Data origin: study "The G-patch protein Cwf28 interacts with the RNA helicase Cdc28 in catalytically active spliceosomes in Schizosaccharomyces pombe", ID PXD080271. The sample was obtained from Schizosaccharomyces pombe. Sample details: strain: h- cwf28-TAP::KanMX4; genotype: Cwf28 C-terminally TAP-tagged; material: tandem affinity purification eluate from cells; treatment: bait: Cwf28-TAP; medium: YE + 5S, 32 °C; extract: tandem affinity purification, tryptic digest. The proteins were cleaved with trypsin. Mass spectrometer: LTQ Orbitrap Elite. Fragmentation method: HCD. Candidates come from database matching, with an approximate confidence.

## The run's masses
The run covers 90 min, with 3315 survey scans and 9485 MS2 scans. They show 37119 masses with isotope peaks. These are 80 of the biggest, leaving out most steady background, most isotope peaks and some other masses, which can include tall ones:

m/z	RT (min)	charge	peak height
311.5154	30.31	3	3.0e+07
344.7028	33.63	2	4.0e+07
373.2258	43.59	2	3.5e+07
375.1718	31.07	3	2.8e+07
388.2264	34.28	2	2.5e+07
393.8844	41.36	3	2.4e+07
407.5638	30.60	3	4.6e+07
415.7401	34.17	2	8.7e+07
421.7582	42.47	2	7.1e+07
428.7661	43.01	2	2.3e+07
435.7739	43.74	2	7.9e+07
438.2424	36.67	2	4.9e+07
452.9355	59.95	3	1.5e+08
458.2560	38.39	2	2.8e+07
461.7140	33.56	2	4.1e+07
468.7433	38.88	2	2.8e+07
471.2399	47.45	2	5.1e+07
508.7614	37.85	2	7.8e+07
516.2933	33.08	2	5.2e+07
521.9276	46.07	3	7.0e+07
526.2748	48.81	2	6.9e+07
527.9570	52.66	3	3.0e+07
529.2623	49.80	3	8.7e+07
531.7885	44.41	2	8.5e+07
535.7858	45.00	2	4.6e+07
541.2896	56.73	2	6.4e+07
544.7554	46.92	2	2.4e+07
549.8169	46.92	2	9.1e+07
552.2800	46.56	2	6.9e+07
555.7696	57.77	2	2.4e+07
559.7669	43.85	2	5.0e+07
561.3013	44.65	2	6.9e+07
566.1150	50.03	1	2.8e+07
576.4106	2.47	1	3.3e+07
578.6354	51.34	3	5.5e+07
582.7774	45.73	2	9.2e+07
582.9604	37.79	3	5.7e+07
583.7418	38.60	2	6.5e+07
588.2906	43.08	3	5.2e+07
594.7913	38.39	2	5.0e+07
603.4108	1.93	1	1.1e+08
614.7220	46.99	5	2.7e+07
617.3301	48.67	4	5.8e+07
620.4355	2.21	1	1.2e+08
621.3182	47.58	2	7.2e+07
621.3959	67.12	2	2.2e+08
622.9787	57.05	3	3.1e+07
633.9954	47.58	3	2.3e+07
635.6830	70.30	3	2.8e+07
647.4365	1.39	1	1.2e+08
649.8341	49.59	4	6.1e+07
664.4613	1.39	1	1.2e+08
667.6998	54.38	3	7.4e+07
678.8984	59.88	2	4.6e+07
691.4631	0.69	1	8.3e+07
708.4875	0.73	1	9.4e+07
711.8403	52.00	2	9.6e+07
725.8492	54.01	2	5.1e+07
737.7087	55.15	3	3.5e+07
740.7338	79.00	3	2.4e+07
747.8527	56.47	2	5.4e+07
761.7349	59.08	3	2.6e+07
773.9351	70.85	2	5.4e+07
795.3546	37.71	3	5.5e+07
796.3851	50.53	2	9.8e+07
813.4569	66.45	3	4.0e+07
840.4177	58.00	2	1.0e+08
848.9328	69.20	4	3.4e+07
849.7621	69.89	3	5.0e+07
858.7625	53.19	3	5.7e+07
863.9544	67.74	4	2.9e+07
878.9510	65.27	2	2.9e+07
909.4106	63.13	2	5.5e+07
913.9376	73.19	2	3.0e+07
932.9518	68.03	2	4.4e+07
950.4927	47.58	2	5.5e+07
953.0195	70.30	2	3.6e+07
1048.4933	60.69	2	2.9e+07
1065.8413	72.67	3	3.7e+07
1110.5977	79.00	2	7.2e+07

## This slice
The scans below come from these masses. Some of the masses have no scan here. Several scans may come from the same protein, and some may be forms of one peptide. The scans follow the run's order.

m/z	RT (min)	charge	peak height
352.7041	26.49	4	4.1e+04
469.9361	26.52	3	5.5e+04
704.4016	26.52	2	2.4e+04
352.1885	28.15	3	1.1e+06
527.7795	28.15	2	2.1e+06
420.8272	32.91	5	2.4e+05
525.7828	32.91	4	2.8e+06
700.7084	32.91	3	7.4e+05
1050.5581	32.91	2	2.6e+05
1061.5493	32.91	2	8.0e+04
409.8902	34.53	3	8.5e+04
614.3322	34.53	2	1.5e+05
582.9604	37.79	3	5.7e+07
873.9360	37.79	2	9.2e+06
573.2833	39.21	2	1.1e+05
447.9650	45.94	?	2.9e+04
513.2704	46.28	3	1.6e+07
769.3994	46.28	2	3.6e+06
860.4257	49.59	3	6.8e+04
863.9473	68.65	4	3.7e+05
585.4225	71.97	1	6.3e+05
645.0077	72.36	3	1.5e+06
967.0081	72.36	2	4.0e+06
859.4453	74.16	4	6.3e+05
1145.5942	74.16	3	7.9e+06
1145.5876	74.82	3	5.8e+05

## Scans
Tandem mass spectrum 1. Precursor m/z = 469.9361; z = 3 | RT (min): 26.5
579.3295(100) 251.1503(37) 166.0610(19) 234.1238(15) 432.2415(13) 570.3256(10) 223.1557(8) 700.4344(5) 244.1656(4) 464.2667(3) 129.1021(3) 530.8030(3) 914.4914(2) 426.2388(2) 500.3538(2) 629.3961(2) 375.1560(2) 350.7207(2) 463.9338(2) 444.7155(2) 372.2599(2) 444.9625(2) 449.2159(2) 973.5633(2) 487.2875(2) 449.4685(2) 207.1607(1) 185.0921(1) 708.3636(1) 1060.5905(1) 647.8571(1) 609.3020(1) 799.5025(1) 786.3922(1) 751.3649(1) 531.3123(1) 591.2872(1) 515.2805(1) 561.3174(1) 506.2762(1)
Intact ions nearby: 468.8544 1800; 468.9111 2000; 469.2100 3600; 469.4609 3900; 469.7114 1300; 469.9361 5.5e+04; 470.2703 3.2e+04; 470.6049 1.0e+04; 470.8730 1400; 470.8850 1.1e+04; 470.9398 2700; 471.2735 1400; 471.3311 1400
Top hit: IHPSSSVAEKKPK
ID confidence: 0.99
Source protein: Pre-mRNA-splicing factor ATP-dependent RNA helicase-like protein cdc28 (cdc28, Q10752)
Explained peaks: [(579.33, "y11++"), (251.15, "b2"), (432.24, "y12+++"), (570.33, "y11-H2O++"), (223.16, "a2"), (700.43, "y6"), (244.17, "y2"), (464.27, "prec-H2O+++ isotope"), (129.10, "y1-H2O"), (530.80, "y10++"), (500.35, "y4"), (629.40, "y5"), (350.72, "y6++"), (463.93, "prec-H2O+++"), (372.26, "y3"), (973.56, "y9"), (487.29, "y9++"), (185.09, "int PS"), (708.36, "b7"), (1060.59, "y10"), (647.86, "y12++"), (609.30, "b6"), (799.50, "y7"), (591.29, "b6-H2O")]

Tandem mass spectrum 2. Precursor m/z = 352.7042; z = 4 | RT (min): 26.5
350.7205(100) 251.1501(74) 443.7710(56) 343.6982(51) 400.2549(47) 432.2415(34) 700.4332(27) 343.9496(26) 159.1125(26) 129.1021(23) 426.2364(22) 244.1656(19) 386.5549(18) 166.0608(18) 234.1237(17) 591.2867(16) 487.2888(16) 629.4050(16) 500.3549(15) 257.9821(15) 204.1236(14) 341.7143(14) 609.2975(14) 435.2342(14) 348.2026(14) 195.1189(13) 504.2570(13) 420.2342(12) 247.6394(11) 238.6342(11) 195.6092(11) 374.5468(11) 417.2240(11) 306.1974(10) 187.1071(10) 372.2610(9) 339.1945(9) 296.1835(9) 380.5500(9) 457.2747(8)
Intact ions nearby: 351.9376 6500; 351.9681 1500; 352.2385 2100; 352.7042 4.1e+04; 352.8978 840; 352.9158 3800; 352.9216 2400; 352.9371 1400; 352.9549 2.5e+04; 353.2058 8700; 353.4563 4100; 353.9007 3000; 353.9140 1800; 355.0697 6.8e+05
Same neutral mass as scan 1, at another charge and at about the same time. Shared peaks include that scan's b6, y2, y3, y4, y6, y6++, y9++ and y12+++.
Top hit: IHPSSSVAEKKPK
ID confidence: 0.99
Source protein: Pre-mRNA-splicing factor ATP-dependent RNA helicase-like protein cdc28 (cdc28, Q10752)
Explained peaks: [(350.72, "y6++"), (251.15, "b2"), (443.77, "y8++"), (400.25, "y7++"), (432.24, "y12+++"), (700.43, "y6"), (159.11, "int SV-CO"), (129.10, "y1-H2O"), (244.17, "y2"), (386.55, "y11+++"), (591.29, "b6-H2O"), (487.29, "y9++"), (500.35, "y4"), (341.71, "y6-H2O++"), (609.30, "b6"), (435.23, "b4"), (348.20, "b3"), (504.26, "b5-H2O"), (417.22, "b4-H2O"), (306.20, "y5-H2O++"), (187.11, "int SV"), (372.26, "y3"), (296.18, "y8+++"), (457.27, "int AEKK")]

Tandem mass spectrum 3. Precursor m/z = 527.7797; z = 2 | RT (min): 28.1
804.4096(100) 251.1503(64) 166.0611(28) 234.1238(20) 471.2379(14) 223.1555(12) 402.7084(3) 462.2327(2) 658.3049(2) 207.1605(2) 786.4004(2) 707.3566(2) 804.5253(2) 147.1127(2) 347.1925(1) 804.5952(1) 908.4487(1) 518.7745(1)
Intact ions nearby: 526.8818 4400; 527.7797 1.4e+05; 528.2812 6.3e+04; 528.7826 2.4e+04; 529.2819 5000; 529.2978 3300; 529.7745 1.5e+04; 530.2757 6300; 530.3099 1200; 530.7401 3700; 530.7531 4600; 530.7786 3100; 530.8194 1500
Compared with scan 1, this peptide measures about 353.24 Da lighter. Recurring here: scan 1's b2. Shifted by that mass, divided by the ion's charge: scan 1's y4 to 147.11 (y1 here), y6 to 347.19 (y3 here), y10 to 707.36 (y7 here), y11++ to 402.71 (y8++ here), y12++ to 471.24 (y9++ here).
Top hit: IHPSSSVAEK
ID confidence: 0.99
Source protein: Pre-mRNA-splicing factor ATP-dependent RNA helicase-like protein cdc28 (cdc28, Q10752)
Explained peaks: [(804.41, "y8"), (251.15, "b2"), (471.24, "y9++"), (223.16, "a2"), (402.71, "y8++"), (462.23, "y9-H2O++"), (786.40, "y8-H2O"), (707.36, "y7"), (147.11, "y1"), (347.19, "y3"), (908.45, "b9"), (518.77, "prec-H2O++")]

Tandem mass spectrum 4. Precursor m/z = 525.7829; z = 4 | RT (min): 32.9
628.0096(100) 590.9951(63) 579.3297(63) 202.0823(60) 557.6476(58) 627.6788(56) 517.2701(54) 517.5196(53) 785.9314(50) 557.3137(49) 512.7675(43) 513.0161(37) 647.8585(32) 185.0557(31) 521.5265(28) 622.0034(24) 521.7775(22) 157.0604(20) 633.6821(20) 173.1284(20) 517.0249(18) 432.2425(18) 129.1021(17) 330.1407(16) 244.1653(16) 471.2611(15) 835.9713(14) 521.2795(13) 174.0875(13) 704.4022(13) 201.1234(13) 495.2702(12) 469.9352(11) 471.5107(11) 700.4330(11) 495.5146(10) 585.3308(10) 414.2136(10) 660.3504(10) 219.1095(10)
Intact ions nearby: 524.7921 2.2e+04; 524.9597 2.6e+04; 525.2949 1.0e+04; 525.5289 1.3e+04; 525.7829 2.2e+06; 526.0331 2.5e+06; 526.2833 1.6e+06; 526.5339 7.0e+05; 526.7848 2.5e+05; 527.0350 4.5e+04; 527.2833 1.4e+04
Compared with scan 2, the neutral mass is about 692.31 Da heavier. The peaks in common include that scan's y2, y6 and y12+++.
Top hit: SNQTVYIHPSSSVAEKKPK
ID confidence: 0.99
Source protein: Pre-mRNA-splicing factor ATP-dependent RNA helicase-like protein cdc28 (cdc28, Q10752)
Explained peaks: [(591.00, "y16+++"), (579.33, "y11++"), (202.08, "b2"), (557.65, "y15+++ isotope"), (785.93, "y14++"), (557.31, "y15+++"), (647.86, "y12++"), (185.06, "b2-NH3"), (521.53, "prec-NH3++++"), (521.78, "prec-NH3++++ isotope"), (633.68, "y17+++"), (173.13, "int TV-CO"), (432.24, "y12+++"), (129.10, "y1-H2O"), (330.14, "b3"), (244.17, "y2"), (521.28, "prec-H2O++++"), (174.09, "a2"), (704.40, "y13++"), (201.12, "int TV"), (469.94, "y13+++"), (700.43, "y6"), (414.21, "int YIH")]

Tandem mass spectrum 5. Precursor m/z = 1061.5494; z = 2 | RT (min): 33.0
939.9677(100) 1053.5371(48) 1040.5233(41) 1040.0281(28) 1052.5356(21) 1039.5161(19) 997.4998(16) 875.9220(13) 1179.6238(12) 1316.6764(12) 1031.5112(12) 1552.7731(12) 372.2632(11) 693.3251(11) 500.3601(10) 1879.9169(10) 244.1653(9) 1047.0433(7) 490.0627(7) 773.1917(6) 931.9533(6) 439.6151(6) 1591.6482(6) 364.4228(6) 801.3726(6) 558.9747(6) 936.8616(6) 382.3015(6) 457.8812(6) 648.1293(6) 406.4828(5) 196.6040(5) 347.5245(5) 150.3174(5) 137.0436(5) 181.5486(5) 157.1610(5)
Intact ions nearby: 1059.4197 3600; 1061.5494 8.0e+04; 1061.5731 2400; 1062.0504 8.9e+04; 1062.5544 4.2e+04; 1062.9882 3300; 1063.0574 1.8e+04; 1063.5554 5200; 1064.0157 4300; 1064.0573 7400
Top hit: SNQTVYIHPSSSVAEKKPK with a sodium ion in place of a proton (+21.982 Da) (unlocalised)
ID confidence: 0.40
Not ruled out: something unlisted (0.60)
Source protein: Pre-mRNA-splicing factor ATP-dependent RNA helicase-like protein cdc28 (cdc28, Q10752), if the peptide is right
Explained peaks: [(939.97, "b17++"), (1040.52, "b9"), (1052.54, "prec-H2O++"), (875.92, "b16++"), (1179.62, "y11"), (1316.68, "y12"), (372.26, "y3"), (693.33, "b6"), (500.36, "y4"), (244.17, "y2")]

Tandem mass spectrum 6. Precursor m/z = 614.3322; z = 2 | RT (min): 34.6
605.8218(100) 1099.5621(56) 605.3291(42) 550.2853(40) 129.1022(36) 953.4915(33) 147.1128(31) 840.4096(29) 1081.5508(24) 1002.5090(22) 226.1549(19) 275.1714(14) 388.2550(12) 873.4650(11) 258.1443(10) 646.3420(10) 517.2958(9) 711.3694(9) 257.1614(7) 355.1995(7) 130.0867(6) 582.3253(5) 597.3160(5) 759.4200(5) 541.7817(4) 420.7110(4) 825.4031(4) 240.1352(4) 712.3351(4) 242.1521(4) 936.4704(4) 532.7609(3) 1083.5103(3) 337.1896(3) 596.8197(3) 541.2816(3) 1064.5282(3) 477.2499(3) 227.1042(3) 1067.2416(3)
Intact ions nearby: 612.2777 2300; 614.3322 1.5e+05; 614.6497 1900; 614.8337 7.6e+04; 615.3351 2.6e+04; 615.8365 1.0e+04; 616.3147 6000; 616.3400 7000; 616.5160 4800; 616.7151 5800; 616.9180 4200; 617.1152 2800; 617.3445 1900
Top hit: KPENIEELQK
ID confidence: 0.99
Source protein: Pre-mRNA-splicing factor ATP-dependent RNA helicase-like protein cdc28 (cdc28, Q10752)
Explained peaks: [(605.82, "prec-NH3++"), (1099.56, "y9"), (605.33, "prec-H2O++"), (550.29, "y9++"), (129.10, "y1-H2O"), (953.49, "b8"), (147.11, "y1"), (840.41, "b7"), (1081.55, "b9"), (1002.51, "y8"), (226.15, "b2"), (275.17, "y2"), (388.26, "y3"), (873.47, "y7"), (258.14, "y2-NH3"), (646.34, "y5"), (517.30, "y4"), (711.37, "b6"), (257.16, "y2-H2O"), (355.20, "b3"), (130.09, "y1-NH3"), (582.33, "b5"), (759.42, "y6"), (541.78, "b9++ isotope"), (420.71, "b7++"), (242.15, "int LQ"), (936.47, "b8-NH3"), (532.76, "b9-NH3++"), (337.19, "b3-H2O"), (541.28, "b9++"), (1064.53, "b9-NH3"), (477.25, "b8++"), (227.10, "int PE")]

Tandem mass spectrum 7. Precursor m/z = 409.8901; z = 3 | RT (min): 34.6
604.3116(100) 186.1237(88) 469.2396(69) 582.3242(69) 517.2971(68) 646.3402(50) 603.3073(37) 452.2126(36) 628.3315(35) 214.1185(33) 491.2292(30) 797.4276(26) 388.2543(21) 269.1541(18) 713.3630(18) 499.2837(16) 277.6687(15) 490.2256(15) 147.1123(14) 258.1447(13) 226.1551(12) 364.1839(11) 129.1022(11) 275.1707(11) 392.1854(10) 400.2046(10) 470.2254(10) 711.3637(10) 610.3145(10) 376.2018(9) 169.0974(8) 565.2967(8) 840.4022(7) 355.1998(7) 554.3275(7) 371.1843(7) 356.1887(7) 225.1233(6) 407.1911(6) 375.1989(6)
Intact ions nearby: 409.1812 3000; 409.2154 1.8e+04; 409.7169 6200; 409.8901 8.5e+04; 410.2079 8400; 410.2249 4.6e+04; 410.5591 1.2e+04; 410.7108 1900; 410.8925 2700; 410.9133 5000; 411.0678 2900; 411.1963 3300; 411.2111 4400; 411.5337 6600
The same neutral mass as scan 6, in a different charge state and at about the same time. Shared peaks include scan 6's b5, b6, b7, y1, y2, y3, y4 and y5.
Top hit: KPENIEELQK
ID confidence: 0.99
Source protein: Pre-mRNA-splicing factor ATP-dependent RNA helicase-like protein cdc28 (cdc28, Q10752)
Explained peaks: [(469.24, "b4"), (582.32, "b5"), (517.30, "y4"), (646.34, "y5"), (452.21, "b4-NH3"), (628.33, "y5-H2O"), (388.25, "y3"), (499.28, "y4-H2O"), (147.11, "y1"), (258.14, "y2-NH3"), (226.16, "b2"), (129.10, "y1-H2O"), (275.17, "y2"), (711.36, "b6"), (169.10, "b3-H2O++"), (565.30, "b5-NH3"), (840.40, "b7"), (355.20, "b3"), (554.33, "a5"), (356.19, "b6++")]

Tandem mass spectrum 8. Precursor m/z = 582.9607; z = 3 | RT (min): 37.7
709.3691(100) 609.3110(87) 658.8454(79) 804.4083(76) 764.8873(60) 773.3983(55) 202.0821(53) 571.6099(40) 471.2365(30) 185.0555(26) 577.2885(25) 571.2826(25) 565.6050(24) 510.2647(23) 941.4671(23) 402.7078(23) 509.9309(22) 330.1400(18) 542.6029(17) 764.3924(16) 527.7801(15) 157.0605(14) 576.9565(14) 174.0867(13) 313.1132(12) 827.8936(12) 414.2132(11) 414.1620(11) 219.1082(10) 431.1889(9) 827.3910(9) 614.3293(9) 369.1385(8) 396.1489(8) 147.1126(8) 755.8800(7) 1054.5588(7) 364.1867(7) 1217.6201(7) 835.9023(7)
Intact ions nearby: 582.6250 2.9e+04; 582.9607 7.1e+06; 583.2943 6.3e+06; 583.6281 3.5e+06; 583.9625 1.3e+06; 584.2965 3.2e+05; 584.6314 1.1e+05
Compared with scan 4, this peptide measures about 353.24 Da lighter. The peaks in common include scan 4's b2 and b3. Moved by the same mass, divided by the ion's charge: that scan's y11++ to 402.71 (y8++ here), y12++ to 471.24 (y9++ here), y13++ to 527.78 (y10++ here), y14++ to 609.31 (y11++ here).
Top hit: SNQTVYIHPSSSVAEK
ID confidence: 0.99
Source protein: Pre-mRNA-splicing factor ATP-dependent RNA helicase-like protein cdc28 (cdc28, Q10752)
Explained peaks: [(709.37, "y13++"), (609.31, "y11++"), (658.85, "y12++"), (804.41, "y8"), (764.89, "y14-NH3++"), (773.40, "y14++"), (202.08, "b2"), (471.24, "y9++"), (185.06, "b2-NH3"), (577.29, "prec-NH3+++"), (941.47, "y9"), (402.71, "y8++"), (330.14, "b3"), (764.39, "y14-H2O++"), (527.78, "y10++"), (576.96, "prec-H2O+++"), (174.09, "a2"), (313.11, "b3-NH3"), (414.21, "int YIH"), (414.16, "b4-NH3"), (431.19, "b4"), (147.11, "y1"), (1054.56, "y10"), (364.19, "int TVY"), (1217.62, "y11")]

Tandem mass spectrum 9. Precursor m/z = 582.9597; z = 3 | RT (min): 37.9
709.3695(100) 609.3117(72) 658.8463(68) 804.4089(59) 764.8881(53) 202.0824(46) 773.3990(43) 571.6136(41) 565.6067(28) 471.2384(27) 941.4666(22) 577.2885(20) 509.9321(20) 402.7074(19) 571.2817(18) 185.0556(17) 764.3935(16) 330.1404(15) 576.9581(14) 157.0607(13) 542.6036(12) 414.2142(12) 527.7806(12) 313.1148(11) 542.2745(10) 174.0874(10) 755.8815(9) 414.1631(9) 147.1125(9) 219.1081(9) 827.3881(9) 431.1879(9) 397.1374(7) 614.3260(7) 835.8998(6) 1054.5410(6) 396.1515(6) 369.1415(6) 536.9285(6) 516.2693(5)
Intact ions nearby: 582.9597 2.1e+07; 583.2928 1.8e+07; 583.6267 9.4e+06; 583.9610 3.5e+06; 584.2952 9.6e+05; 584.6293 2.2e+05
The same precursor as scan 8 and at about the same time. Recurring here: scan 8's y8++, y9, y9++, y10++, y11++, y12++, y13++ and y14++.
Top hit: SNQTVYIHPSSSVAEK
ID confidence: 0.99
Source protein: Pre-mRNA-splicing factor ATP-dependent RNA helicase-like protein cdc28 (cdc28, Q10752)
Explained peaks: [(709.37, "y13++"), (609.31, "y11++"), (658.85, "y12++"), (804.41, "y8"), (764.89, "y14-NH3++"), (202.08, "b2"), (773.40, "y14++"), (471.24, "y9++"), (941.47, "y9"), (577.29, "prec-NH3+++"), (402.71, "y8++"), (185.06, "b2-NH3"), (764.39, "y14-H2O++"), (330.14, "b3"), (576.96, "prec-H2O+++"), (414.21, "int YIH"), (527.78, "y10++"), (313.11, "b3-NH3"), (174.09, "a2"), (414.16, "b4-NH3"), (147.11, "y1"), (431.19, "b4"), (516.27, "y5-NH3")]

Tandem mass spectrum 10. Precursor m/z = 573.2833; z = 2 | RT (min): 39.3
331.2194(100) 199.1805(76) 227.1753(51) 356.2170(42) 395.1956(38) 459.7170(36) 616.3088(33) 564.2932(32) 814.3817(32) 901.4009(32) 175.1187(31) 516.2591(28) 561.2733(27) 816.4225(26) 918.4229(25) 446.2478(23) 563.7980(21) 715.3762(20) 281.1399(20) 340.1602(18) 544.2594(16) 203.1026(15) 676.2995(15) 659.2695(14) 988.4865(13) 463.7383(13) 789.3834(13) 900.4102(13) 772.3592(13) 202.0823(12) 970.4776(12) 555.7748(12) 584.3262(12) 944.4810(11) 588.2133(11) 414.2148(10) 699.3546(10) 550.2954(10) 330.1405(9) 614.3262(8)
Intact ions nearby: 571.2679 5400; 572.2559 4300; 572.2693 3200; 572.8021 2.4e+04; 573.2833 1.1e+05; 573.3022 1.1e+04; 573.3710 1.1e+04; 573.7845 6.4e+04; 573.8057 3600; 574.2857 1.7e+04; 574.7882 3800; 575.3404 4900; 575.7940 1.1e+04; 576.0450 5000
Against scan 9, this peptide measures about 601.31 Da lighter. The peaks in common include scan 9's b2 and b3. Moved by the same mass: that scan's y8 to 203.10 (y2 here), y9 to 340.16 (y3 here).
Top hit: SNQTVYIHPS
ID confidence: 0.99
Source protein: Pre-mRNA-splicing factor ATP-dependent RNA helicase-like protein cdc28 (cdc28, Q10752)
Explained peaks: [(616.31, "y5"), (816.42, "y7"), (715.38, "y6"), (340.16, "y3"), (203.10, "y2"), (676.30, "b6-NH3"), (463.74, "y8-H2O++"), (789.38, "b7-NH3"), (202.08, "b2"), (944.48, "y8"), (330.14, "b3")]

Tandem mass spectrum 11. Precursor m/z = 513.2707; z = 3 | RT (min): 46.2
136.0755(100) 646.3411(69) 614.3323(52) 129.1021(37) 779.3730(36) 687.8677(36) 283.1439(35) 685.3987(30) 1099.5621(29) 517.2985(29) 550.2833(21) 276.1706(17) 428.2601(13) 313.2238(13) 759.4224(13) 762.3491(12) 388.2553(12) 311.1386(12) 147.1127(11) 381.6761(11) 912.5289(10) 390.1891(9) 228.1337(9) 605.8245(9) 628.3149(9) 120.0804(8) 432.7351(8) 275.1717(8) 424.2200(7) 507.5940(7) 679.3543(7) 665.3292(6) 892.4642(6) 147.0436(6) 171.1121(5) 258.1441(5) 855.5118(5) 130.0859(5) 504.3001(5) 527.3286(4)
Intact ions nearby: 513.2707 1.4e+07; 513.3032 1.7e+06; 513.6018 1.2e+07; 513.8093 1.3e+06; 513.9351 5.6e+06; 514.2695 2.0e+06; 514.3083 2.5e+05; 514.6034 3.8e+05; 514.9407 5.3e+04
Against scan 6, this peptide measures about 310.14 Da heavier. Recurring here: that scan's y1, y2, y3, y4, y5, y6, y9 and y9++. Moved by the same mass: scan 6's b3 to 665.33 (b5 here), b5 to 892.46 (b7 here).
Top hit: YFKPENIEELQK
ID confidence: 0.99
Source protein: Pre-mRNA-splicing factor ATP-dependent RNA helicase-like protein cdc28 (cdc28, Q10752)
Explained peaks: [(136.08, "Imm-Y"), (646.34, "y5"), (614.33, "y10++"), (129.10, "y1-H2O"), (779.37, "b6"), (687.87, "y11++"), (283.14, "a2"), (1099.56, "y9"), (517.30, "y4"), (550.28, "y9++"), (276.17, "int FK"), (759.42, "y6"), (762.35, "b6-NH3"), (388.26, "y3"), (311.14, "b2"), (147.11, "y1"), (381.68, "b6-NH3++"), (390.19, "b6++"), (228.13, "int NI"), (605.82, "y10-NH3++"), (120.08, "Imm-F"), (275.17, "y2"), (507.59, "prec-NH3+++"), (679.35, "y11-NH3++"), (665.33, "b5"), (892.46, "b7"), (258.14, "y2-NH3"), (130.09, "y1-NH3")]

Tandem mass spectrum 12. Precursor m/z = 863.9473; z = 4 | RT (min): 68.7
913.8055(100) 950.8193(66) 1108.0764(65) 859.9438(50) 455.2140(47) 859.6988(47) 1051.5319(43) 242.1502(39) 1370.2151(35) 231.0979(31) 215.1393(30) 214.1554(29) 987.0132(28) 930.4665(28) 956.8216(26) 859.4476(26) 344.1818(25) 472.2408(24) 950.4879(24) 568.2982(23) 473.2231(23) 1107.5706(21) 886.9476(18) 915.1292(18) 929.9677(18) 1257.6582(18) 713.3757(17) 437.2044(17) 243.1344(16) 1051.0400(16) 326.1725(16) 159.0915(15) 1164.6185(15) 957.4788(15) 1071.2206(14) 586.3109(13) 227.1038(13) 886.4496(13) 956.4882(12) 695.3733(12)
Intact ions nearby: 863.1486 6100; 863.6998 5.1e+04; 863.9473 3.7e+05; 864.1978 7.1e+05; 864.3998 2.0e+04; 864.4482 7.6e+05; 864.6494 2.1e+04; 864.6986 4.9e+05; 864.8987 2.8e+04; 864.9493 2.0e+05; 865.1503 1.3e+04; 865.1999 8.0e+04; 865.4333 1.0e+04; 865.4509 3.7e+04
Top hit: QITEIQPEWLLEISPHYFKPENIEELQ(+0.98)K
ID confidence: 0.45
Not ruled out: QITEIQPEWLLEISPHYFKPEN(+0.98)IEELQK (0.30); something unlisted (0.25)
The site of the modification is ambiguous.
Source protein: Pre-mRNA-splicing factor ATP-dependent RNA helicase-like protein cdc28 (cdc28, Q10752), if the peptide is right
Explained peaks for the first candidate: [(1108.08, "y18++"), (859.94, "prec-NH3++++ isotope"), (455.21, "b4-NH3"), (859.70, "prec-NH3++++"), (1051.53, "y17++"), (242.15, "b2"), (231.10, "int TE"), (215.14, "int IT"), (214.16, "a2"), (987.01, "y16++"), (930.47, "y15++"), (956.82, "y23+++"), (859.45, "prec-H2O++++"), (344.18, "int ITE"), (472.24, "b4"), (568.30, "b5-NH3"), (1107.57, "b9-H2O"), (886.95, "y14++"), (1257.66, "y20++"), (713.38, "b6"), (243.13, "int EI"), (326.17, "b3-NH3"), (159.09, "Imm-W"), (1164.62, "y19++"), (1071.22, "y26+++"), (227.10, "int PE"), (695.37, "b6-H2O")]

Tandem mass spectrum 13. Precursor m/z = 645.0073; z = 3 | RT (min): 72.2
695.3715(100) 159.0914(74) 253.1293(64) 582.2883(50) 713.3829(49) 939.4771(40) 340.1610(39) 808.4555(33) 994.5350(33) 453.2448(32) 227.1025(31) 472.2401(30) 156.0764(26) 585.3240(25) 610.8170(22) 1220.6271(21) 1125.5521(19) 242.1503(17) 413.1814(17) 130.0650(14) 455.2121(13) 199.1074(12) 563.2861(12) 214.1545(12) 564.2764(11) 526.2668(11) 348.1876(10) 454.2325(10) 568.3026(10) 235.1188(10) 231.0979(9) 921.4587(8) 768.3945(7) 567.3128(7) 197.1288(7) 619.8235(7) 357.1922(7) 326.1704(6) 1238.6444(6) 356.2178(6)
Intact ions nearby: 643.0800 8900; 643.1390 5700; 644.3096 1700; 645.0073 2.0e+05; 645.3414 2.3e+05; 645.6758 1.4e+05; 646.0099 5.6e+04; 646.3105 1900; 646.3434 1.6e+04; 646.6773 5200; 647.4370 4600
Top hit: QITEIQPEWLLEISPH
ID confidence: 0.99
Source protein: Pre-mRNA-splicing factor ATP-dependent RNA helicase-like protein cdc28 (cdc28, Q10752)
Explained peaks: [(695.37, "y6"), (159.09, "Imm-W"), (253.13, "y2"), (582.29, "y5"), (713.38, "b6"), (939.48, "b8"), (340.16, "y3"), (808.46, "y7"), (994.54, "y8"), (453.24, "y4"), (227.10, "int PE"), (472.24, "b4"), (156.08, "y1"), (585.32, "b5"), (610.82, "y10++"), (1220.63, "y10"), (1125.55, "b9"), (242.15, "b2"), (413.18, "int PEW"), (455.21, "b4-NH3"), (199.11, "int PE-CO"), (214.15, "a2"), (564.28, "y5-H2O"), (526.27, "int PEWL"), (348.19, "y6++"), (454.23, "b4-H2O"), (568.30, "b5-NH3"), (235.12, "y2-H2O"), (231.10, "int TE"), (921.46, "b8-H2O"), (768.39, "int PEWLLE"), (567.31, "b5-H2O"), (326.17, "b3-NH3"), (1238.64, "b10"), (356.22, "int LLE")]

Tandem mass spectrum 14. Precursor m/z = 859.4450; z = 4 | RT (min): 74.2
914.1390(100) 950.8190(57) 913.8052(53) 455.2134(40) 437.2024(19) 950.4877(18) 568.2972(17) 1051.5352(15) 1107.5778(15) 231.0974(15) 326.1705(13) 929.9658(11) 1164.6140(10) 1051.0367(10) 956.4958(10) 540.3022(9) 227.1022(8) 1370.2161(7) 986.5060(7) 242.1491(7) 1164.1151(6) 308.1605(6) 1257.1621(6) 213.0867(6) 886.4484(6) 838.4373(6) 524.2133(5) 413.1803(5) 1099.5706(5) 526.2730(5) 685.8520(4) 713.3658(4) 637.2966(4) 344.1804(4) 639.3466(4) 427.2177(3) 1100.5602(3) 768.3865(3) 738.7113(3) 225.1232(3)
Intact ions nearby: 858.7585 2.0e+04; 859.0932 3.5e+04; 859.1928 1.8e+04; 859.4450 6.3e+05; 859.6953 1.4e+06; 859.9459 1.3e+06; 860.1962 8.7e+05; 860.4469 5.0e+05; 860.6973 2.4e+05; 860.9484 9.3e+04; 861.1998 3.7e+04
Top hit: (-17.03)-QITEIQPEWLLEISPHYFKPENIEELQK
ID confidence: 0.90
Source protein: Pre-mRNA-splicing factor ATP-dependent RNA helicase-like protein cdc28 (cdc28, Q10752)
Explained peaks: [(914.14, "y22+++ isotope"), (913.81, "y22+++"), (455.21, "b4"), (437.20, "b4-H2O"), (568.30, "b5"), (1051.54, "y17++ isotope"), (1107.58, "y18++"), (231.10, "int TE"), (326.17, "b3"), (929.97, "y15++"), (1164.61, "y19++ isotope"), (1051.04, "y17++"), (956.50, "y23+++"), (540.30, "a5"), (227.10, "int PE"), (1370.22, "y22++"), (986.51, "y16++"), (242.15, "int IQ"), (1164.12, "y19++"), (308.16, "b3-H2O"), (1257.16, "y20++"), (213.09, "int TE-H2O"), (886.45, "y14++"), (838.44, "y20+++"), (413.18, "int PEW"), (1099.57, "y9"), (344.18, "int ITE"), (639.35, "int PEWLL"), (427.22, "a4"), (768.39, "int PEWLLE"), (738.71, "y18+++"), (225.12, "b2")]

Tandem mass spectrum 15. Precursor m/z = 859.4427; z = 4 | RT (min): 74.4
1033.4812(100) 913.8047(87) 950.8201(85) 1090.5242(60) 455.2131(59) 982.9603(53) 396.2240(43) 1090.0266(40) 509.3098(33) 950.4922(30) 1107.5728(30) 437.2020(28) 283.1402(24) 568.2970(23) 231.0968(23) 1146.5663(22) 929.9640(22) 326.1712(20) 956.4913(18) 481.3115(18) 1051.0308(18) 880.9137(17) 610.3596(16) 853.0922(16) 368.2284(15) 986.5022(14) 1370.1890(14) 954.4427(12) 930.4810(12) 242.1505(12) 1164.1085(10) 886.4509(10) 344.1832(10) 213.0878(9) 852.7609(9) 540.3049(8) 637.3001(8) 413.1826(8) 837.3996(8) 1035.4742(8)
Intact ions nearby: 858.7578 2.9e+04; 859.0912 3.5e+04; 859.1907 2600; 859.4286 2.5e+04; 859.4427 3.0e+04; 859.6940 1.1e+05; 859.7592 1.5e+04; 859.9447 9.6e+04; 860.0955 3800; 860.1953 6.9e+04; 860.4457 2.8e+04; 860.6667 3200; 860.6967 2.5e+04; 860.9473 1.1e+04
Same precursor as scan 14 and at about the same time. Recurring here: that scan's y15++, y16++, y17++, y18++, y19++, y22++, y22+++ and y23+++.
Top hit: (-17.03)-QITEIQPEWLLEISPHYFKPENIEELQK
ID confidence: 0.90
Source protein: Pre-mRNA-splicing factor ATP-dependent RNA helicase-like protein cdc28 (cdc28, Q10752)
Explained peaks: [(913.80, "y22+++"), (1090.52, "b9-H2O"), (455.21, "b4"), (1107.57, "y18++"), (437.20, "b4-H2O"), (568.30, "b5"), (231.10, "int TE"), (929.96, "y15++"), (326.17, "b3"), (956.49, "y23+++"), (1051.03, "y17++"), (986.50, "y16++"), (1370.19, "y22++"), (930.48, "b23+++"), (242.15, "int IQ"), (1164.11, "y19++"), (886.45, "y14++"), (344.18, "int ITE"), (213.09, "int TE-H2O"), (540.30, "a5"), (413.18, "int PEW")]

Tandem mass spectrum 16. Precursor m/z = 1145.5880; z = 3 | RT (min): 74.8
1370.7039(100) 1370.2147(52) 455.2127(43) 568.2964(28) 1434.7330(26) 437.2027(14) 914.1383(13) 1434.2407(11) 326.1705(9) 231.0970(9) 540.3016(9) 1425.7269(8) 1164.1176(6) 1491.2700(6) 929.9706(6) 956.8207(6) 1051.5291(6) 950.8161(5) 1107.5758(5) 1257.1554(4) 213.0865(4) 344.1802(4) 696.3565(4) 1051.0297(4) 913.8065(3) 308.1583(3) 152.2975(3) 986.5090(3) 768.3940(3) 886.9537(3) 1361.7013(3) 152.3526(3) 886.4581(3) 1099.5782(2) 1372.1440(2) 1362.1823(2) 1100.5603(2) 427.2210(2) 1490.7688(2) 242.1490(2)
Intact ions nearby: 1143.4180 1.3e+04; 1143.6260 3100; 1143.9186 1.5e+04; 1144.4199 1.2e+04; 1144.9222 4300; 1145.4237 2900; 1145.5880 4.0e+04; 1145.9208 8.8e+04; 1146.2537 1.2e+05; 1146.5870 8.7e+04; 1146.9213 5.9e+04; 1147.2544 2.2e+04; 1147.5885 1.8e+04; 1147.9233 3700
The same neutral mass as scan 15, in a different charge state and at about the same time. Shared peaks include that scan's b5, y14++, y15++, y16++, y17++, y18++, y19++ and y22++.
Top hit: (-17.03)-QITEIQPEWLLEISPHYFKPENIEELQK
ID confidence: 0.90
Source protein: Pre-mRNA-splicing factor ATP-dependent RNA helicase-like protein cdc28 (cdc28, Q10752)
Explained peaks: [(1370.21, "y22++"), (455.21, "b4"), (568.30, "b5"), (1434.73, "y23++ isotope"), (437.20, "b4-H2O"), (1434.24, "y23++"), (326.17, "b3"), (231.10, "int TE"), (540.30, "a5"), (1425.73, "y23-NH3++"), (1164.12, "y19++"), (1491.27, "y24++ isotope"), (929.97, "y15++"), (1051.53, "y17++ isotope"), (1107.58, "y18++"), (1257.16, "y20++"), (213.09, "int TE-H2O"), (344.18, "int ITE"), (696.36, "b6"), (1051.03, "y17++"), (308.16, "b3-H2O"), (986.51, "y16++"), (768.39, "int PEWLLE"), (886.95, "y14++ isotope"), (1361.70, "y22-NH3++"), (886.46, "y14++"), (427.22, "a4"), (1490.77, "y24++"), (242.15, "int IQ")]

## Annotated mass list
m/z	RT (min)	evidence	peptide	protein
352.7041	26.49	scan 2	IHPSSSVAEKKPK	cdc28
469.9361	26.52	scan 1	IHPSSSVAEKKPK	cdc28
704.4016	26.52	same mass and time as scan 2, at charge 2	IHPSSSVAEKKPK	cdc28
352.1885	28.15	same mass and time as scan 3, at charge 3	IHPSSSVAEK	cdc28
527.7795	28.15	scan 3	IHPSSSVAEK	cdc28
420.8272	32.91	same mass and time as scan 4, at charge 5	SNQTVYIHPSSSVAEKKPK	cdc28
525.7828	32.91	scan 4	SNQTVYIHPSSSVAEKKPK	cdc28
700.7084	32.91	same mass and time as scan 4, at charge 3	SNQTVYIHPSSSVAEKKPK	cdc28
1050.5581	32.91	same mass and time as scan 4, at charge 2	SNQTVYIHPSSSVAEKKPK	cdc28
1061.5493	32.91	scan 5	SNQTVYIHPSSSVAEKKPK plus a sodium ion in place of a proton (+21.982 Da), site not determined (only a guess)	cdc28, if the peptide is right
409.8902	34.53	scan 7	KPENIEELQK	cdc28
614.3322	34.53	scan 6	KPENIEELQK	cdc28
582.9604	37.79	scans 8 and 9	SNQTVYIHPSSSVAEK	cdc28
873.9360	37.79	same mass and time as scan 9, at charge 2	SNQTVYIHPSSSVAEK	cdc28
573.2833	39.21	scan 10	SNQTVYIHPS	cdc28
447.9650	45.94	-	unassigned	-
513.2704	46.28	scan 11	YFKPENIEELQK	cdc28
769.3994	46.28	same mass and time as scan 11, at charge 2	YFKPENIEELQK	cdc28
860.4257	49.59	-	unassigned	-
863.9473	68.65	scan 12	QITEIQPEWLLEISPHYFKPENIEELQ(+0.98)K (only a guess)	cdc28, if the peptide is right
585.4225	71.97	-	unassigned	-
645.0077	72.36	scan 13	QITEIQPEWLLEISPH	cdc28
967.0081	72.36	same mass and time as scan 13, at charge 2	QITEIQPEWLLEISPH	cdc28
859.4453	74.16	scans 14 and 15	(-17.03)-QITEIQPEWLLEISPHYFKPENIEELQK	cdc28
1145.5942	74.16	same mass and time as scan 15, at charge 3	(-17.03)-QITEIQPEWLLEISPHYFKPENIEELQK	cdc28
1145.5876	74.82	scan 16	(-17.03)-QITEIQPEWLLEISPHYFKPENIEELQK	cdc28

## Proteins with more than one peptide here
- Scans 1, 2, 3, 4, 6, 7, 8, 9, 10, 11, 13, 14, 15 and 16: 9 peptides of Pre-mRNA-splicing factor ATP-dependent RNA helicase-like protein cdc28 (cdc28, Q10752). These scans cover residues 986-1004 and 1021-1048 of its 1055 residues. Scans 5 and 12 may belong here too.